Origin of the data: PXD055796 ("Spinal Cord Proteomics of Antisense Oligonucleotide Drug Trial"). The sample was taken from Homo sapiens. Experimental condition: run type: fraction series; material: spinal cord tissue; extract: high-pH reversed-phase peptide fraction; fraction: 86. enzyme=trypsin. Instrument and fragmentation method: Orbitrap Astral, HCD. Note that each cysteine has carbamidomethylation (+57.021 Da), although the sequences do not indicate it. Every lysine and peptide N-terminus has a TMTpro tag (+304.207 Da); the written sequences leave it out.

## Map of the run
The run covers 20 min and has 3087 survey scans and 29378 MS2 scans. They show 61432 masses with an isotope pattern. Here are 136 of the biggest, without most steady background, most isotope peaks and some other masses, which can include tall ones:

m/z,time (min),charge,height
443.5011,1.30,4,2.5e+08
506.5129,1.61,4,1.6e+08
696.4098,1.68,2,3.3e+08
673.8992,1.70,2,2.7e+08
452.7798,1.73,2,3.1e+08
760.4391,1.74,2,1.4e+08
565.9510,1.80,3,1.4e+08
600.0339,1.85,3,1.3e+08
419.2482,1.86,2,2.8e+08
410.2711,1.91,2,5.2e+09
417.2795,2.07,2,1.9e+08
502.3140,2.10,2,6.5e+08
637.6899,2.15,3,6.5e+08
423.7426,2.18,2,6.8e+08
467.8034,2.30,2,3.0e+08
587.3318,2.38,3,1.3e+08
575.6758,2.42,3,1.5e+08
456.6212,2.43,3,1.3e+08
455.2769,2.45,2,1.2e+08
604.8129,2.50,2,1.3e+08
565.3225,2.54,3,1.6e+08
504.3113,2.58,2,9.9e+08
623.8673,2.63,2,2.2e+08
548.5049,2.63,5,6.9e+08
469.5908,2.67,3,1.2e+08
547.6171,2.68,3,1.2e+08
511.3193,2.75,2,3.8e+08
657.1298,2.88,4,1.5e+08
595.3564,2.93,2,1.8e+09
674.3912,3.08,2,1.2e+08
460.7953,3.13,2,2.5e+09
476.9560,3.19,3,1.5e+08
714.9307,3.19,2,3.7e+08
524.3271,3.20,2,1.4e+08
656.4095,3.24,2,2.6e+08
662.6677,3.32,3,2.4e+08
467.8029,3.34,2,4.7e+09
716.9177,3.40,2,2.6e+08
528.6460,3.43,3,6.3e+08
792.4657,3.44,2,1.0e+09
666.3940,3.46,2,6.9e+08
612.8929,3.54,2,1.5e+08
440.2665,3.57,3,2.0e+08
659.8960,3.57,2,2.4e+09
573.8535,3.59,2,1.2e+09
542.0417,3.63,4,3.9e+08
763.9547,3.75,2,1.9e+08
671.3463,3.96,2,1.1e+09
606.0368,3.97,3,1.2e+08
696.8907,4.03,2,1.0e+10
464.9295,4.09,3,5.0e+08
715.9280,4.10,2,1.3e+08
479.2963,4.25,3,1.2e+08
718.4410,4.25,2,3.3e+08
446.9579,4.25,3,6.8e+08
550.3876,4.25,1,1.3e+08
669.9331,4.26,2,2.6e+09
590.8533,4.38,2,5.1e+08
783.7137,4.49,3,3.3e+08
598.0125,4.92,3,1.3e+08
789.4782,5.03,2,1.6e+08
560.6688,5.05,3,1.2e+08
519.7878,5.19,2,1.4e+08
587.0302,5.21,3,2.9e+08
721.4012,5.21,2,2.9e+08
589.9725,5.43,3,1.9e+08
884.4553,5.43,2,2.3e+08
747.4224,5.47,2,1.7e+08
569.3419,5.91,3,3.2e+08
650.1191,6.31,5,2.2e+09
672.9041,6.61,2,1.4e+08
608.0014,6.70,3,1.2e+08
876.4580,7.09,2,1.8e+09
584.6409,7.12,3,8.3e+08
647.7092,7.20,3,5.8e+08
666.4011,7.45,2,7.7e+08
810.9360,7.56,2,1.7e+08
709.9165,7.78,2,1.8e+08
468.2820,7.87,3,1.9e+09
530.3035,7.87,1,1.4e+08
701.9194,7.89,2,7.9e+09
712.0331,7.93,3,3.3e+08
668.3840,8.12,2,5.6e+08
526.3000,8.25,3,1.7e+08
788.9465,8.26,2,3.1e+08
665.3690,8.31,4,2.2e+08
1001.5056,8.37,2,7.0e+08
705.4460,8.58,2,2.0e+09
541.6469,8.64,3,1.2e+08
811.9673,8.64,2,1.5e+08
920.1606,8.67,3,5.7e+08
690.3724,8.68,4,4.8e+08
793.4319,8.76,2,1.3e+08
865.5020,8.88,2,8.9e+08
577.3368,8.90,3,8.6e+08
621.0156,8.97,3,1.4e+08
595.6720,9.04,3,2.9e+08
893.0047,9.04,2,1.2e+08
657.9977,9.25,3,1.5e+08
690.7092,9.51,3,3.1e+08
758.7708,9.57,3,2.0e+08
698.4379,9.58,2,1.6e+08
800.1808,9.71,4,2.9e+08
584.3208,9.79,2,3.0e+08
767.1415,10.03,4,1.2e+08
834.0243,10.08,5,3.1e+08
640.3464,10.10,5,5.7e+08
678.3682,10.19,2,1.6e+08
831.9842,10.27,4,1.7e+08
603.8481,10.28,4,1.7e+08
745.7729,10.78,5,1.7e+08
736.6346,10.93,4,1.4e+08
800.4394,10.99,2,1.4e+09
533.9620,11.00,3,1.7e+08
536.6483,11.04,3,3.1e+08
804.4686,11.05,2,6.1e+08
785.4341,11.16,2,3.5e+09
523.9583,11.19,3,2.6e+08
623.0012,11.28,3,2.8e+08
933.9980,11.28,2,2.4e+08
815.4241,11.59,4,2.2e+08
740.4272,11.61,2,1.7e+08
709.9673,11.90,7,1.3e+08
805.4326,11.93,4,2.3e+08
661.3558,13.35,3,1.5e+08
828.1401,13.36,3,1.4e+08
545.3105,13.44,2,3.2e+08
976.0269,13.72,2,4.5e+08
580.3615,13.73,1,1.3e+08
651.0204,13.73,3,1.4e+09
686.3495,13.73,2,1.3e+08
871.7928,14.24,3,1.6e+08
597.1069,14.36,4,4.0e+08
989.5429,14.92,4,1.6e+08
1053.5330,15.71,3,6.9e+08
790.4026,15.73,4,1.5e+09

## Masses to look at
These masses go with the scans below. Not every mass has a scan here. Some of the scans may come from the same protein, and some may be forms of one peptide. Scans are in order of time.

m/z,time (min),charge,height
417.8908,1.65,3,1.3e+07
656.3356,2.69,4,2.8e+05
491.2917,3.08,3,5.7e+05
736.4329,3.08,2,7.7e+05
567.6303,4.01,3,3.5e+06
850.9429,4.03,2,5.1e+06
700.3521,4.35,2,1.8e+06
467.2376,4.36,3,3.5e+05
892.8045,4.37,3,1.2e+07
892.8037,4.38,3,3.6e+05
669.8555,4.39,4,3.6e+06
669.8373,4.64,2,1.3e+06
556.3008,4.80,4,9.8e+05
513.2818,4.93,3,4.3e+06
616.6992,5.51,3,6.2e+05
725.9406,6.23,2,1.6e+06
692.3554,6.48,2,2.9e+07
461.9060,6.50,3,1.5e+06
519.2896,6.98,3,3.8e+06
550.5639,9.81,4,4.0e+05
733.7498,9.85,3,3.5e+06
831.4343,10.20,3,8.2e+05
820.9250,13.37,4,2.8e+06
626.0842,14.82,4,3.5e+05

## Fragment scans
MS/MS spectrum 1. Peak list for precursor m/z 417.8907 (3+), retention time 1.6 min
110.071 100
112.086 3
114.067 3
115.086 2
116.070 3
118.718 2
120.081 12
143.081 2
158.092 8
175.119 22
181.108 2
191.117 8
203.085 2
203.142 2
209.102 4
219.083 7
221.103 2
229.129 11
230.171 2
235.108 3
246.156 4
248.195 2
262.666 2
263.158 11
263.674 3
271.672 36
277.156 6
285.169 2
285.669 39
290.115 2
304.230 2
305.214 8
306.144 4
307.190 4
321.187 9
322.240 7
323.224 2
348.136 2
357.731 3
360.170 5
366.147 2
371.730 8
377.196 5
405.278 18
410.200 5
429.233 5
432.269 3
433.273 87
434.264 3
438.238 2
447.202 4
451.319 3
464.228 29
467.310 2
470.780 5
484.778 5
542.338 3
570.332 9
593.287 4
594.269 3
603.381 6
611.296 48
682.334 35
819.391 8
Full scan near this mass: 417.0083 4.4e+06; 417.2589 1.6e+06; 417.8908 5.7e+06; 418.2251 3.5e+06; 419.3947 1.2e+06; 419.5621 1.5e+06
Candidate: QHAFSMAR
Conf.: 99%
Source protein: Synapsin-1 (SYN1, P17600)
Fragment annotation: 110.071 Imm-H | 112.086 Imm-R-NH3 | 120.081 Imm-F | 158.092 y1-NH3 | 175.119 y1 | 181.108 int(HA-CO) | 203.085 int(MA) | 209.102 int(HA) | 229.129 y2-NH3 | 235.108 int(FS) | 246.156 y2 | 277.156 b2-NH3²⁺ | 285.669 b2²⁺ | 290.115 int(SMA) | 305.214 intact tag | 306.144 int(AFS) | 321.187 b3²⁺ | 348.136 int(FSM-H2O) | 360.170 y3-NH3 | 366.147 int(FSM) | 377.196 y3 | 405.278 a1 | 410.200 y7²⁺ | 429.233 b5-H2O²⁺ | 433.273 b1 | 438.238 b5²⁺ | 447.202 y4-NH3 | 464.228 y4 | 542.338 a2 | 570.332 b2 | 593.287 y5-H2O | 594.269 y5-NH3 | 611.296 y5 | 682.334 y6 | 819.391 y7

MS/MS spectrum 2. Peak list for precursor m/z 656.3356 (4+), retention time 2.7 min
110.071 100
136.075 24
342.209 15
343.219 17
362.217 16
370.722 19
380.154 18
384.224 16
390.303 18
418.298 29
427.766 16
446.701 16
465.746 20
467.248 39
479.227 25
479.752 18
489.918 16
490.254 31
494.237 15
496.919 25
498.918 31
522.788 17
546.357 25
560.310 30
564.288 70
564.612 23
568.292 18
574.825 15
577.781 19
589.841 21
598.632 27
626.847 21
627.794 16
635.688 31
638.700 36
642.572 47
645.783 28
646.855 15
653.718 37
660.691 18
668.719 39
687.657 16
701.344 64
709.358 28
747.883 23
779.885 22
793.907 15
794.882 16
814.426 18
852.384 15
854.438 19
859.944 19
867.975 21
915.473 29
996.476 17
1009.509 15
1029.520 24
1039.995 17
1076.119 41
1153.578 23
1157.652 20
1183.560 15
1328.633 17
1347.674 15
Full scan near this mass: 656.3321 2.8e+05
Candidate: LQHGLEGHTGCVNTLHFNQR
Conf.: 99%
Source protein: DDB1- and CUL4-associated factor 8 (DCAF8, Q5TAQ9)
Fragment annotation: 110.071 Imm-H | 342.209 b3²⁺ | 370.722 b4²⁺ | 390.303 a1 | 418.298 b1 | 498.918 b11³⁺ | 546.357 b2 | 564.288 y4 | 701.344 y5 | 747.883 b11²⁺ | 814.426 y6 | 854.438 b13²⁺ | 915.473 y7 | 1029.520 y8 | 1328.633 y11-NH3

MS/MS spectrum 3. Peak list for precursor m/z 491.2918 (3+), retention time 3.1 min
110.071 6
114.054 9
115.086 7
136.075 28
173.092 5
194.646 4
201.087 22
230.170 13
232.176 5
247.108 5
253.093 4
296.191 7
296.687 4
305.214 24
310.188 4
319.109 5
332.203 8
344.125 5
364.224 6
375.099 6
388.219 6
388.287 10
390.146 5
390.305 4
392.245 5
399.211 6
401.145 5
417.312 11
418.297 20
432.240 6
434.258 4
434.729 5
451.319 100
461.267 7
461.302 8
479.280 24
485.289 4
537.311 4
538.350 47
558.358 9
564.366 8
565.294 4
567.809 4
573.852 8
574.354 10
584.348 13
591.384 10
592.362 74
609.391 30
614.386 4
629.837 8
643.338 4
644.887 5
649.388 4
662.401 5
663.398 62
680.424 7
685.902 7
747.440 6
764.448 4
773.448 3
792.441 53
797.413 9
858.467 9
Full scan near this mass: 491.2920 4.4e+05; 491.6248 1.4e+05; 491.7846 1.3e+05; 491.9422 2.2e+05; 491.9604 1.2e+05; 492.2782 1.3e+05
Candidate: SSLAEAASK
Conf.: 99%
Source protein: Carbonic anhydrase 1 (CA1, P00915)
Fragment annotation: 173.092 int(AE-CO) | 201.087 int(AE) | 296.191 y3-H2O²⁺ | 296.687 y3-NH3²⁺ | 305.214 intact tag | 332.203 y4-NH3²⁺ | 392.245 b1 | 432.240 y6-NH3²⁺ | 451.319 y1 | 461.267 b2-H2O | 479.280 b2 | 485.289 parent-H2O³⁺ | 538.350 y2 | 564.366 a3 | 574.354 b3-H2O | 591.384 y3-H2O | 592.362 b3 | 609.391 y3 | 663.398 b4 | 680.424 y4 | 764.448 a5 | 792.441 b5

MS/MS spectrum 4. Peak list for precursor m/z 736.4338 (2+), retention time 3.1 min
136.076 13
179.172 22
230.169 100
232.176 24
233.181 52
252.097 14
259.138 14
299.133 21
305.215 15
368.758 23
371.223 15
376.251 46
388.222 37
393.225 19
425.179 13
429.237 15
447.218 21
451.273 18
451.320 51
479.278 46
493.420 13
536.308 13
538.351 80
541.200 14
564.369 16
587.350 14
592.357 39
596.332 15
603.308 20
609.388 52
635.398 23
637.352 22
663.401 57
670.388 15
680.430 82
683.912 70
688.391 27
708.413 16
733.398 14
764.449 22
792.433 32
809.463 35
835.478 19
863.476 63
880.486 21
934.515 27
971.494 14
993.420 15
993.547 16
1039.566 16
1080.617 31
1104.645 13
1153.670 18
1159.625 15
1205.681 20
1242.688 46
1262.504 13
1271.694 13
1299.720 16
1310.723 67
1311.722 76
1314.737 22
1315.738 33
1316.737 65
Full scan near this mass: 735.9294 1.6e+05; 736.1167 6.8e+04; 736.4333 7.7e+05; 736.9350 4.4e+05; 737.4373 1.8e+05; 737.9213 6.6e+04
The same neutral mass as scan 3, at another charge and at about the same time. Recurring here: scan 3's b2, b3, b4, b5, y1, y2, y3 and y4.
Candidate: SSLAEAASK
Conf.: 99%
Source protein: Carbonic anhydrase 1 (CA1, P00915)
Fragment annotation: 305.215 intact tag | 451.320 y1 | 479.278 b2 | 538.351 y2 | 564.369 a3 | 592.357 b3 | 609.388 y3 | 663.401 b4 | 680.430 y4 | 764.449 a5 | 792.433 b5 | 809.463 y5 | 835.478 a6 | 863.476 b6 | 934.515 b7 | 1080.617 y8

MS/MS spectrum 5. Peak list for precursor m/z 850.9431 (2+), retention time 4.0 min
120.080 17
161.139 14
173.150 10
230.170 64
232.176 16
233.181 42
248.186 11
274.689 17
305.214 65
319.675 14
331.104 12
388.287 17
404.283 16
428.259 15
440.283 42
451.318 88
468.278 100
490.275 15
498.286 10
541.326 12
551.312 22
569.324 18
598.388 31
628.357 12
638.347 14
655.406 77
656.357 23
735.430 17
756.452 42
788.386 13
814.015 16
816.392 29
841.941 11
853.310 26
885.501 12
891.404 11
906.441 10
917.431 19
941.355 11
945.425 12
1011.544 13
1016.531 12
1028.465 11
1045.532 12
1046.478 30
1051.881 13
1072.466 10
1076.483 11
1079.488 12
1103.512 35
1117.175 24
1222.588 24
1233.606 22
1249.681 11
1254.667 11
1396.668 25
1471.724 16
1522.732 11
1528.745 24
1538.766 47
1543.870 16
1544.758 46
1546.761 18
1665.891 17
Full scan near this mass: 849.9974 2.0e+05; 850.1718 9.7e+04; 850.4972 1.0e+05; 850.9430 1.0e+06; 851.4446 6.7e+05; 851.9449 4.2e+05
Candidate: YTSCETGFK
Conf.: 99%
Source protein: Cytosolic purine 5'-nucleotidase (NT5C2, P49902)
Fragment annotation: 120.080 Imm-F | 305.214 intact tag | 440.283 a1 | 451.318 y1 | 468.278 b1 | 541.326 a2 | 551.312 b2-H2O | 569.324 b2 | 598.388 y2 | 628.357 a3 | 638.347 b3-H2O | 655.406 y3 | 656.357 b3 | 756.452 y4 | 816.392 b4 | 841.941 parent-H2O²⁺ | 885.501 y5 | 917.431 a5 | 945.425 b5 | 1028.465 b6-H2O | 1045.532 y6 | 1046.478 b6 | 1103.512 b7 | 1233.606 y8

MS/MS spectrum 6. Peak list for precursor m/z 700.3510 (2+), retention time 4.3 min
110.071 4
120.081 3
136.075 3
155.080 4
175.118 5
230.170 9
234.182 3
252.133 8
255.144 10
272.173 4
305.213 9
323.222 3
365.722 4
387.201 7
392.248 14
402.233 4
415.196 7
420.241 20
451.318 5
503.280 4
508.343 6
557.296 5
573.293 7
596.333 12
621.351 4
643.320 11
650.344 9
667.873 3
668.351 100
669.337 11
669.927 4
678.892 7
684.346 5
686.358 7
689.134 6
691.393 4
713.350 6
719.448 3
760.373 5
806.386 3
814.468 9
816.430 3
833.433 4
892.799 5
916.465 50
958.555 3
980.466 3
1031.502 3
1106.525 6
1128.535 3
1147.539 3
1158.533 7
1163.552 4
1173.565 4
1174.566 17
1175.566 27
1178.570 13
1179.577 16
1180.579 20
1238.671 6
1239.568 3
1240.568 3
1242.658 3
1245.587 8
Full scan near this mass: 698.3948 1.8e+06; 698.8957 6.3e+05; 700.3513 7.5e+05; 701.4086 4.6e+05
Candidate: DM[+15.9949]FPGPYPR
Conf.: 98%
Source protein: NADH dehydrogenase [ubiquinone] 1 beta subcomplex subunit 8, mitochondrial (NDUFB8, O95169)
Fragment annotation: 120.081 Imm-F | 136.075 Imm-Y | 175.118 y1 | 255.144 y2-NH3 | 272.173 y2 | 305.213 intact tag | 392.248 a1 | 420.241 b1 | 503.280 b2-CH4SO | 650.344 b3-CH4SO | 668.351 parent-CH4SO²⁺ | 669.337 y6-NH3 | 686.358 y6 | 833.433 y7 | 916.465 y8-CH4SO | 980.466 y8 | 1128.535 b7

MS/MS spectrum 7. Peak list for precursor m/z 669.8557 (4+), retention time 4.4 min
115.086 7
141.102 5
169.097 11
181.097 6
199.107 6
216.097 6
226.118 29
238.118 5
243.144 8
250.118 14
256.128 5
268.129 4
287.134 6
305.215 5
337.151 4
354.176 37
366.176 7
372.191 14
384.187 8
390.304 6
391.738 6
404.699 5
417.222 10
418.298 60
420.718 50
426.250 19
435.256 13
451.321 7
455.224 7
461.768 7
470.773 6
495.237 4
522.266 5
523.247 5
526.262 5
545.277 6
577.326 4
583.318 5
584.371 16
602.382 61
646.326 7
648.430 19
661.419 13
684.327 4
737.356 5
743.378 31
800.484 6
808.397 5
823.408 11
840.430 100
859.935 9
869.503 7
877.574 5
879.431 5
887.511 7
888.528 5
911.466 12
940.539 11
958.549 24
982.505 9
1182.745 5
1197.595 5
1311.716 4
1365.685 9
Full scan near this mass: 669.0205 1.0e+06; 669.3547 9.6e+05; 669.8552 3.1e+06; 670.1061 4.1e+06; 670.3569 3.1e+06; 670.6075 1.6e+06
Candidate: LPSPTSAPQQPASQAAPPTQGQGR
Conf.: 99%
Source protein: Synapsin-1 (SYN1, P17600)
Fragment annotation: 141.102 int(AP-CO) | 169.097 int(AP) | 181.097 int(PT-H2O) | 199.107 int(PT) | 216.097 int(SQ) | 226.118 int(PQ) | 238.118 int(SAP-H2O) | 256.128 int(SAP) | 287.134 int(ASQ) | 305.215 intact tag | 354.176 int(PQQ) | 372.191 y7²⁺ | 384.187 int(SAPQ) | 390.304 a1 | 417.222 y4 | 418.298 b1 | 420.718 y8²⁺ | 455.224 int(PASQA) | 522.266 int(PQQPA) | 526.262 int(PASQAA) | 545.277 y5 | 584.371 b3-H2O | 602.382 b3 | 646.326 y6 | 743.378 y7 | 800.484 b5 | 823.408 y8-NH3 | 840.430 y8 | 859.935 y17²⁺ | 869.503 b6-H2O | 887.511 b6 | 911.466 y9 | 940.539 b7-H2O | 958.549 b7 | 982.505 y10 | 1197.595 y12 | 1311.716 b10 | 1365.685 y14

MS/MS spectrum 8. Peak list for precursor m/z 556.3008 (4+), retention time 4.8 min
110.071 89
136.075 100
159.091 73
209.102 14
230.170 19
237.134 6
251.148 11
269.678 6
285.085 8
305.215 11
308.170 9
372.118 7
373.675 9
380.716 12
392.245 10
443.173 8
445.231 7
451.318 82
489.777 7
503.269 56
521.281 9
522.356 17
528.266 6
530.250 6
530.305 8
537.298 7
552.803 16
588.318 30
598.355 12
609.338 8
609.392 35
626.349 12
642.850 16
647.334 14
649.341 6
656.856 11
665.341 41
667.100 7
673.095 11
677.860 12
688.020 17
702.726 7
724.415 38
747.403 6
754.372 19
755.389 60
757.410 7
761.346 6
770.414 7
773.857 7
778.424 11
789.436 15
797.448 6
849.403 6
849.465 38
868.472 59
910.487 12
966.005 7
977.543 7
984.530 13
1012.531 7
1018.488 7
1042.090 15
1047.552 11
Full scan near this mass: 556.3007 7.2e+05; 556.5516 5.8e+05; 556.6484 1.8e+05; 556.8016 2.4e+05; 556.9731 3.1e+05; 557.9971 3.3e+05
Candidate: YSAELHVAHWN[+0.9840]SAK
Conf.: 98%
Source protein: Carbonic anhydrase 1 (CA1, P00915)
Fragment annotation: 110.071 Imm-H | 136.075 Imm-Y | 159.091 Imm-W | 209.102 int(AH) | 237.134 int(HV) | 251.148 int(LH) | 305.215 intact tag | 308.170 int(HVA) | 445.231 int(HVAH) | 451.318 y1 | 503.269 b6²⁺ | 522.356 y2 | 537.298 b2-H2O | 552.803 b7²⁺ | 588.318 b8²⁺ | 598.355 a3 | 609.338 y8²⁺ | 609.392 y3 | 626.349 b3 | 656.856 b9²⁺ | 677.860 y9²⁺ | 724.415 y4 | 755.389 b4 | 868.472 b5 | 910.487 y5 | 1047.552 y6

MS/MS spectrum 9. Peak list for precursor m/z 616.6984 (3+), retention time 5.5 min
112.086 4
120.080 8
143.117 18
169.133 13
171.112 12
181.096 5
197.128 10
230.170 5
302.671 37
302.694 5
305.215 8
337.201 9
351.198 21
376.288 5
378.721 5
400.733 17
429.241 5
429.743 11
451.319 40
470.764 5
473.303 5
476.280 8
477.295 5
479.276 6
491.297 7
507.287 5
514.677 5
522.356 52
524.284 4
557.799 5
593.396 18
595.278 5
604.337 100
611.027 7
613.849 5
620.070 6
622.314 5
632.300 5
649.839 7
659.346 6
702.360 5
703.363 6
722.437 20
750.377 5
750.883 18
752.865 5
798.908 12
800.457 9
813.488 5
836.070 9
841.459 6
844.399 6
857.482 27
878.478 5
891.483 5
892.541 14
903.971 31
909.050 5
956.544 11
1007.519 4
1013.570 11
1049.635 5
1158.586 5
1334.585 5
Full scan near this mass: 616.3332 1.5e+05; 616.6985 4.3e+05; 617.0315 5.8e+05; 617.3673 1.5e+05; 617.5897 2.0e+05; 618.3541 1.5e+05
Candidate: GNQPVGVGLEAAK
Conf.: 99%
Source protein: Thrombospondin-2 (THBS2, P35442)
Fragment annotation: 143.117 int(GL-CO) | 169.133 int(PV-CO) | 171.112 int(GL) | 197.128 int(PV) | 305.215 intact tag | 451.319 y1 | 476.280 b2 | 522.356 y2 | 593.396 y3 | 604.337 b3 | 611.027 parent-NH3³⁺ | 722.437 y4 | 800.457 b5 | 857.482 b6 | 892.541 y6 | 956.544 b7 | 1013.570 b8

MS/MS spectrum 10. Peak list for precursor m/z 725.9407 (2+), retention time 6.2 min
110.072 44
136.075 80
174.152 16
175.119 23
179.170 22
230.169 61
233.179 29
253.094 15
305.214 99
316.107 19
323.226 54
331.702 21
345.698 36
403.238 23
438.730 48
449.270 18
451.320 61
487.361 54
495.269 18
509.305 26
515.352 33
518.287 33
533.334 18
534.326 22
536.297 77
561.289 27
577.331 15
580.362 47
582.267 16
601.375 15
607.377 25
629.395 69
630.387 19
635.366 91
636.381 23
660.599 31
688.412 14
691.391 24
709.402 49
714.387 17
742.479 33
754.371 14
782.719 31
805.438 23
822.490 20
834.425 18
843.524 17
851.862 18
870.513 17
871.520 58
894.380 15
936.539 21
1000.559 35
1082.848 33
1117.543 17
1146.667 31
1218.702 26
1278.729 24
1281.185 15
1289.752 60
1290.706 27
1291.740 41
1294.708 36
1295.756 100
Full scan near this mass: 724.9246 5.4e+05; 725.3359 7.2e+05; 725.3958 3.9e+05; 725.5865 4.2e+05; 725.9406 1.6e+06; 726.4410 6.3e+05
Candidate: PLNLEEK
Conf.: 60%
Fragment annotation: 305.214 intact tag | 403.238 y4-NH3²⁺ | 451.320 y1 | 487.361 a2 | 515.352 b2 | 580.362 y2 | 629.395 b3 | 691.391 y3-H2O | 709.402 y3 | 742.479 b4 | 822.490 y4 | 843.524 a5 | 871.520 b5 | 936.539 y5 | 1000.559 b6

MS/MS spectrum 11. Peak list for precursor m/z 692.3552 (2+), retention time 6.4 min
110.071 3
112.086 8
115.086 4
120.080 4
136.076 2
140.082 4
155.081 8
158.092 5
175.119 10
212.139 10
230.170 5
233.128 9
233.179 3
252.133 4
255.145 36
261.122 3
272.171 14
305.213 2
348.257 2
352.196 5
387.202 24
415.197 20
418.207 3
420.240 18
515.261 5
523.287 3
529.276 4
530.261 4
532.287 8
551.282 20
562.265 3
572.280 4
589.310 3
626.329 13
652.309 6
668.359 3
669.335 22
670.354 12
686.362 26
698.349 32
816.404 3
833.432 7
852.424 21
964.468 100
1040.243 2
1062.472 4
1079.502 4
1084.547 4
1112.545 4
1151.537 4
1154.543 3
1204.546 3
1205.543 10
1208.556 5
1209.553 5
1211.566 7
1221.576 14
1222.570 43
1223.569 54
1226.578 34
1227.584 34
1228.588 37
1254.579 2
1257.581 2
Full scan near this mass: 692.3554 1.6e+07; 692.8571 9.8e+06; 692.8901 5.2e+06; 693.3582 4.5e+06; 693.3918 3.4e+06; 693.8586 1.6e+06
Compared with scan 6, the neutral mass is about 15.99 Da lighter. The peaks in common include that scan's b1, y1, y2, y6 and y7. Moved by the same mass: that scan's b7 to 1112.545, y8 to 964.468.
Candidate: DMFPGPYPR
Conf.: 99%
Source protein: NADH dehydrogenase [ubiquinone] 1 beta subcomplex subunit 8, mitochondrial (NDUFB8, O95169)
Fragment annotation: 112.086 Imm-R-NH3 | 120.080 Imm-F | 136.076 Imm-Y | 155.081 int(PG) | 158.092 y1-NH3 | 175.119 y1 | 233.128 int(PY-CO) | 252.133 int(PGP) | 255.145 y2-NH3 | 261.122 int(PY) | 272.171 y2 | 305.213 intact tag | 415.197 int(PGPY) | 418.207 y3-NH3 | 420.240 b1 | 515.261 y4-NH3 | 523.287 a2 | 532.287 y4 | 551.282 b2 | 572.280 y5-NH3 | 589.310 y5 | 669.335 y6-NH3 | 670.354 a3 | 686.362 y6 | 698.349 b3 | 816.404 y7-NH3 | 833.432 y7 | 852.424 b5 | 964.468 y8 | 1084.547 a7 | 1112.545 b7

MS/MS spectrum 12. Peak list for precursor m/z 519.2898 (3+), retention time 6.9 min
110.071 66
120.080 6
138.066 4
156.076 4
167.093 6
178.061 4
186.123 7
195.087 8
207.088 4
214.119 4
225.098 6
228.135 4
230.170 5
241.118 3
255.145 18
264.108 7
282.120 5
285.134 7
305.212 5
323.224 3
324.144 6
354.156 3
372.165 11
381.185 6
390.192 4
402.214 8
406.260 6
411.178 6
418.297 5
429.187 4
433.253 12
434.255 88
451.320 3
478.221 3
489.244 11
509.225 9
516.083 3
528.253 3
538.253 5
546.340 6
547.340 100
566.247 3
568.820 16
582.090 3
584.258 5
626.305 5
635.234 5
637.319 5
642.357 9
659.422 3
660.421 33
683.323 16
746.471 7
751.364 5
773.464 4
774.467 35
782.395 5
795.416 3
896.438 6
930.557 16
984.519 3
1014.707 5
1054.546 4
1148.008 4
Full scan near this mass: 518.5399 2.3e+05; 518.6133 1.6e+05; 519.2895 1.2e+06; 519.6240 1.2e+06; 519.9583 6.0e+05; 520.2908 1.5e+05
Candidate: EIINVGHSFHV
Conf.: 99%
Source protein: Carbonic anhydrase 1 (CA1, P00915)
Fragment annotation: 110.071 Imm-H | 120.080 Imm-F | 167.093 int(GH-CO) | 186.123 int(NV-CO) | 195.087 int(GH) | 207.088 int(HS-H2O) | 214.119 int(NV) | 225.098 int(HS) | 228.135 int(IN) | 255.145 y2 | 264.108 int(GHS-H2O) | 282.120 int(GHS) | 285.134 int(FH) | 305.212 intact tag | 354.156 int(HSF-H2O) | 372.165 int(HSF) | 381.185 int(VGHS) | 402.214 y3 | 406.260 a1 | 429.187 int(GHSF) | 434.255 b1 | 489.244 y4 | 509.225 int(HSFH) | 547.340 b2 | 568.820 b8-H2O²⁺ | 626.305 y5 | 642.357 b9-H2O²⁺ | 660.421 b3 | 683.323 y6 | 746.471 a4 | 774.467 b4 | 782.395 y7 | 896.438 y8 | 930.557 b6

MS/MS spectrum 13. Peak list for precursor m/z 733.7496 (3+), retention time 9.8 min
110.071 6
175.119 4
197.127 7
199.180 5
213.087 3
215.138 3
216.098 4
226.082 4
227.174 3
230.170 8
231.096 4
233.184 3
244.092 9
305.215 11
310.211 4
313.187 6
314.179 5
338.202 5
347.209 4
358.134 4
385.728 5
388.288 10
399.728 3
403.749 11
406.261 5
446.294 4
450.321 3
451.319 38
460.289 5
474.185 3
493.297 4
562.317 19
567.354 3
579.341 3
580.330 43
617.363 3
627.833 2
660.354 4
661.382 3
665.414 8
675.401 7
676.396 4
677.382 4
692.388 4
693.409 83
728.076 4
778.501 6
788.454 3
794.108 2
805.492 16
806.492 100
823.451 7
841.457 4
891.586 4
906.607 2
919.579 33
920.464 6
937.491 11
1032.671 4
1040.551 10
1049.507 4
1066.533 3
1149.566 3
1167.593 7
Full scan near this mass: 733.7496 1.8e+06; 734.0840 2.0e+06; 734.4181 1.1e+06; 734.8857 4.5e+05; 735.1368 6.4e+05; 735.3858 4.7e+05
Candidate: TSSLLILTENENEK
Conf.: 99%
Source protein: Serine/threonine-protein kinase MRCK beta (CDC42BPB, Q9Y5S2)
Fragment annotation: 197.127 int(LT-H2O) | 199.180 int(LL-CO) | 213.087 int(TE-H2O) | 215.138 int(LT) | 216.098 int(EN-CO) | 226.082 int(EN-H2O) | 227.174 int(LL) | 231.096 int(TE) | 244.092 int(EN) | 305.215 intact tag | 358.134 int(NEN) | 406.261 b1 | 451.319 y1 | 474.185 int(TENE) | 493.297 b2 | 562.317 b3-H2O | 580.330 b3 | 665.414 a4 | 675.401 b4-H2O | 676.396 y3-H2O | 677.382 y3-NH3 | 693.409 b4 | 728.076 parent-NH3³⁺ | 778.501 a5 | 806.492 b5 | 823.451 y4 | 891.586 a6 | 919.579 b6 | 920.464 y5-NH3 | 937.491 y5 | 1032.671 b7 | 1049.507 y6-NH3 | 1066.533 y6 | 1149.566 y7-H2O | 1167.593 y7

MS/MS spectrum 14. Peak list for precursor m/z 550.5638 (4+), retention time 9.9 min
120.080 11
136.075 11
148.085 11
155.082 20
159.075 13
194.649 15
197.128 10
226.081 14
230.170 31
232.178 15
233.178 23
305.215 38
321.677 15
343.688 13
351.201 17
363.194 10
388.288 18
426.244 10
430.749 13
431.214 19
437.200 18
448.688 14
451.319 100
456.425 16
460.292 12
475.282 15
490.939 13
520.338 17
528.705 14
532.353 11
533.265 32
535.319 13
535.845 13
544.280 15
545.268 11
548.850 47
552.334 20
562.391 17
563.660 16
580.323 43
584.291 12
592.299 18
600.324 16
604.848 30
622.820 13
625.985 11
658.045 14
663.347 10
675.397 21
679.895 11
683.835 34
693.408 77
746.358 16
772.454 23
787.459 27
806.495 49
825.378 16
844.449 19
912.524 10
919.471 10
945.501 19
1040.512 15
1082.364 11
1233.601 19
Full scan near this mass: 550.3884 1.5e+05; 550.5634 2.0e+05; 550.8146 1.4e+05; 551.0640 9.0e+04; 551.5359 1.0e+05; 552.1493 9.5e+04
The same neutral mass as scan 13, in a different charge state and at about the same time. Recurring here: that scan's b3, b4, b5 and y1.
Candidate: TSSLLILTENENEK
Conf.: 90%
Source protein: Serine/threonine-protein kinase MRCK beta (CDC42BPB, Q9Y5S2)
Fragment annotation: 305.215 intact tag | 451.319 y1 | 475.282 b2-H2O | 552.334 a3 | 580.323 b3 | 584.291 y7²⁺ | 675.397 b4-H2O | 693.408 b4 | 806.495 b5 | 919.471 y5-H2O

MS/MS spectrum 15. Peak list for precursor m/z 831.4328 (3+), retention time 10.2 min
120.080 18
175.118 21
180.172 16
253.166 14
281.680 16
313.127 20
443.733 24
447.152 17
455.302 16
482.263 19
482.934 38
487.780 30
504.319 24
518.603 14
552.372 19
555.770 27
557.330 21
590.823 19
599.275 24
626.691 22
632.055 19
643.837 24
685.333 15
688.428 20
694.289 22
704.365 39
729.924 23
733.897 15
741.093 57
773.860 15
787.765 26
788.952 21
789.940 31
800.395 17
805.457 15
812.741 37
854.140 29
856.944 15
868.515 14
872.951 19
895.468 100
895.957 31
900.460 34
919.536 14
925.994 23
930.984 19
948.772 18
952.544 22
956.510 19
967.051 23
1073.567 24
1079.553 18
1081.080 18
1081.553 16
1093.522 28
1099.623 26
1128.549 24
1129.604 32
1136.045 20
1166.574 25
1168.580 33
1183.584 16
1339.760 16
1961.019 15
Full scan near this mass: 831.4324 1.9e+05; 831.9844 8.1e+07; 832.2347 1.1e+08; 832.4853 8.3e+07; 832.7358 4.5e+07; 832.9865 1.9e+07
Candidate: FHDLRPDEVADLFQTTQR
Conf.: 90%
Source protein: Bis(5'-adenosyl)-triphosphatase (FHIT, P49789)
Fragment annotation: 120.080 Imm-F | 175.118 y1 | 704.365 b3 | 733.897 b10-H2O²⁺ | 800.395 b11²⁺ | 856.944 b12²⁺ | 956.510 b5-NH3 | 1079.553 y9 | 1168.580 b7-NH3

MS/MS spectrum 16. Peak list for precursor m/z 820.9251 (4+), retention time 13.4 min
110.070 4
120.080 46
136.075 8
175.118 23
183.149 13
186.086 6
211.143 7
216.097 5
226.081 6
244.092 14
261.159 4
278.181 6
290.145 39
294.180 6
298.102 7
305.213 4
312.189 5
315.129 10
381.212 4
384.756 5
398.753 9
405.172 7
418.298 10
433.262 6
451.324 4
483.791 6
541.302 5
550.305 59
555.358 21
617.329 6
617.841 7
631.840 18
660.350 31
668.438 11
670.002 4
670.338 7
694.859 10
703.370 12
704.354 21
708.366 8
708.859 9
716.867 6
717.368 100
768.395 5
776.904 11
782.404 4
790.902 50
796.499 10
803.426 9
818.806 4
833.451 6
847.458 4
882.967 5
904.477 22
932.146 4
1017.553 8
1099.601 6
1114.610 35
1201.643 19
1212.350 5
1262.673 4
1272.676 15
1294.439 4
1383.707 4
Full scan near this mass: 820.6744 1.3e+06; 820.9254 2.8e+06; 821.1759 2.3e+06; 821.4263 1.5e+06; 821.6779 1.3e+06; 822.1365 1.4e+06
Candidate: LHLQSTDYGNFLANEASPLTVSVIDDR as its M+1 isotope
Conf.: 98%
Source protein: V-type proton ATPase subunit d 1 (ATP6V0D1, P61421)
Fragment annotation: 110.070 Imm-H | 120.080 Imm-F | 136.075 Imm-Y | 175.118 y1 | 183.149 int(PL-CO) | 186.086 int(AN) | 211.143 int(PL) | 216.097 int(QS) | 226.081 int(NE-H2O) | 244.092 int(NE) | 261.159 int(FL) | 278.181 b2²⁺ | 290.145 y2 | 294.180 int(PLT-H2O) | 305.213 intact tag | 312.189 int(PLT) | 315.129 int(ANE) | 398.753 b4²⁺ | 405.172 y3 | 418.298 b1 | 433.262 b5-H2O²⁺ | 483.791 b6-H2O²⁺ | 541.302 b7-H2O²⁺ | 550.305 b7²⁺ | 555.358 b2 | 617.329 y5 | 631.840 b8²⁺ | 660.350 b9²⁺ | 668.438 b3 | 704.354 y6 | 708.366 b10-H2O²⁺ | 708.859 b10-NH3²⁺ | 717.368 b10²⁺ | 790.902 b11²⁺ | 796.499 b4 | 803.426 y7 | 882.967 b13²⁺ | 904.477 y8 | 1017.553 y9 | 1099.601 b7 | 1114.610 y10 | 1201.643 y11 | 1262.673 b8 | 1272.676 y12 | 1383.707 y13-H2O

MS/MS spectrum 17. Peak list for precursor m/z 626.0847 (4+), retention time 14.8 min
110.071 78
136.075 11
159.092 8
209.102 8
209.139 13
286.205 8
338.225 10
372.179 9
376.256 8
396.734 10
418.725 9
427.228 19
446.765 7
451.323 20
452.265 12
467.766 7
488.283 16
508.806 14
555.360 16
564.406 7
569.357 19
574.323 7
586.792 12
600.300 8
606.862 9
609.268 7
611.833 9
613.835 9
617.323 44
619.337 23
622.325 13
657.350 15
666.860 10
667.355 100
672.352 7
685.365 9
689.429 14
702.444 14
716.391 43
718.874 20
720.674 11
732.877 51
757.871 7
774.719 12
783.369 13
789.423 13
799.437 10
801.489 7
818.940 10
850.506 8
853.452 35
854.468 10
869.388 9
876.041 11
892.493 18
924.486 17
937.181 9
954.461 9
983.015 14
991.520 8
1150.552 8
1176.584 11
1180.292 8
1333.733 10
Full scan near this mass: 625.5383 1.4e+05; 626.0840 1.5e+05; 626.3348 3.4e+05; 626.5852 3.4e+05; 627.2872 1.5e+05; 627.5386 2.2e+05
Candidate: RLEEALMADMLAHVEELAR
Conf.: 99%
Source protein: Methyl-CpG-binding domain protein 3 (MBD3, O95983)
Fragment annotation: 110.071 Imm-H | 209.102 int(AH) | 372.179 int(LEE) | 427.228 y7²⁺ | 452.265 b5²⁺ | 488.283 y4 | 508.806 b6²⁺ | 574.323 b7²⁺ | 600.300 y16³⁺ | 617.323 y5 | 667.355 b9²⁺ | 716.391 y6 | 732.877 b10²⁺ | 789.423 b11²⁺ | 853.452 y7 | 924.486 y8

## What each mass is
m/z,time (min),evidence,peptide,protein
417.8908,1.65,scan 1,QHAFSMAR,SYN1
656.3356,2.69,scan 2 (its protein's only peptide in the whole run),LQHGLEGHTGCVNTLHFNQR,DCAF8 (rests on one peptide)
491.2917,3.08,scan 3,SSLAEAASK,CA1
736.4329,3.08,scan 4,SSLAEAASK,CA1
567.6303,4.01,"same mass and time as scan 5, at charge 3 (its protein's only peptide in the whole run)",YTSCETGFK,NT5C2 (rests on one peptide)
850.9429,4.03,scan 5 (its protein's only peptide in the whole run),YTSCETGFK,NT5C2 (rests on one peptide)
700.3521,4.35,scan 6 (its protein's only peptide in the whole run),DM[+15.9949]FPGPYPR,NDUFB8 (rests on one peptide)
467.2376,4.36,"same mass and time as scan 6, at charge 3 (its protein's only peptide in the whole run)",DM[+15.9949]FPGPYPR,NDUFB8 (rests on one peptide)
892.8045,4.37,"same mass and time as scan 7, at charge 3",LPSPTSAPQQPASQAAPPTQGQGR,SYN1
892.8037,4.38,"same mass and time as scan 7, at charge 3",LPSPTSAPQQPASQAAPPTQGQGR,SYN1
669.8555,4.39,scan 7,LPSPTSAPQQPASQAAPPTQGQGR,SYN1
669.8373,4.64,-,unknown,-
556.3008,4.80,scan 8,YSAELHVAHWN[+0.9840]SAK,CA1
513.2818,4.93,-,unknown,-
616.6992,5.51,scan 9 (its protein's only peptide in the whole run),GNQPVGVGLEAAK,THBS2 (rests on one peptide)
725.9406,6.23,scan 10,PLNLEEK (uncertain),-
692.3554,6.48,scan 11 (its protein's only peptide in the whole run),DMFPGPYPR,NDUFB8 (rests on one peptide)
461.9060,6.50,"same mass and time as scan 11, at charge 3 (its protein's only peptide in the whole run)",DMFPGPYPR,NDUFB8 (rests on one peptide)
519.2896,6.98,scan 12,EIINVGHSFHV,CA1
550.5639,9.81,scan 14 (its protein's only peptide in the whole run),TSSLLILTENENEK,CDC42BPB (rests on one peptide)
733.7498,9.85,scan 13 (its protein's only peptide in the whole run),TSSLLILTENENEK,CDC42BPB (rests on one peptide)
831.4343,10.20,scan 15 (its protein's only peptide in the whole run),FHDLRPDEVADLFQTTQR,FHIT (rests on one peptide)
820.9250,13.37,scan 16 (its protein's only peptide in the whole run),LHLQSTDYGNFLANEASPLTVSVIDDR as its M+1 isotope,ATP6V0D1 (rests on one peptide)
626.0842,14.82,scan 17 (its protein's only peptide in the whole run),RLEEALMADMLAHVEELAR,MBD3 (rests on one peptide)

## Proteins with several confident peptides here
- Scans 1 and 7: 2 peptides of Synapsin-1 (SYN1, P17600). These scans cover residues 187-194 and 508-531 of its 705 residues.
- Scans 3, 4, 8 and 12: 3 peptides of Carbonic anhydrase 1 (CA1, P00915). These scans cover residues 59-69, 115-128 and 130-138 of its 261 residues.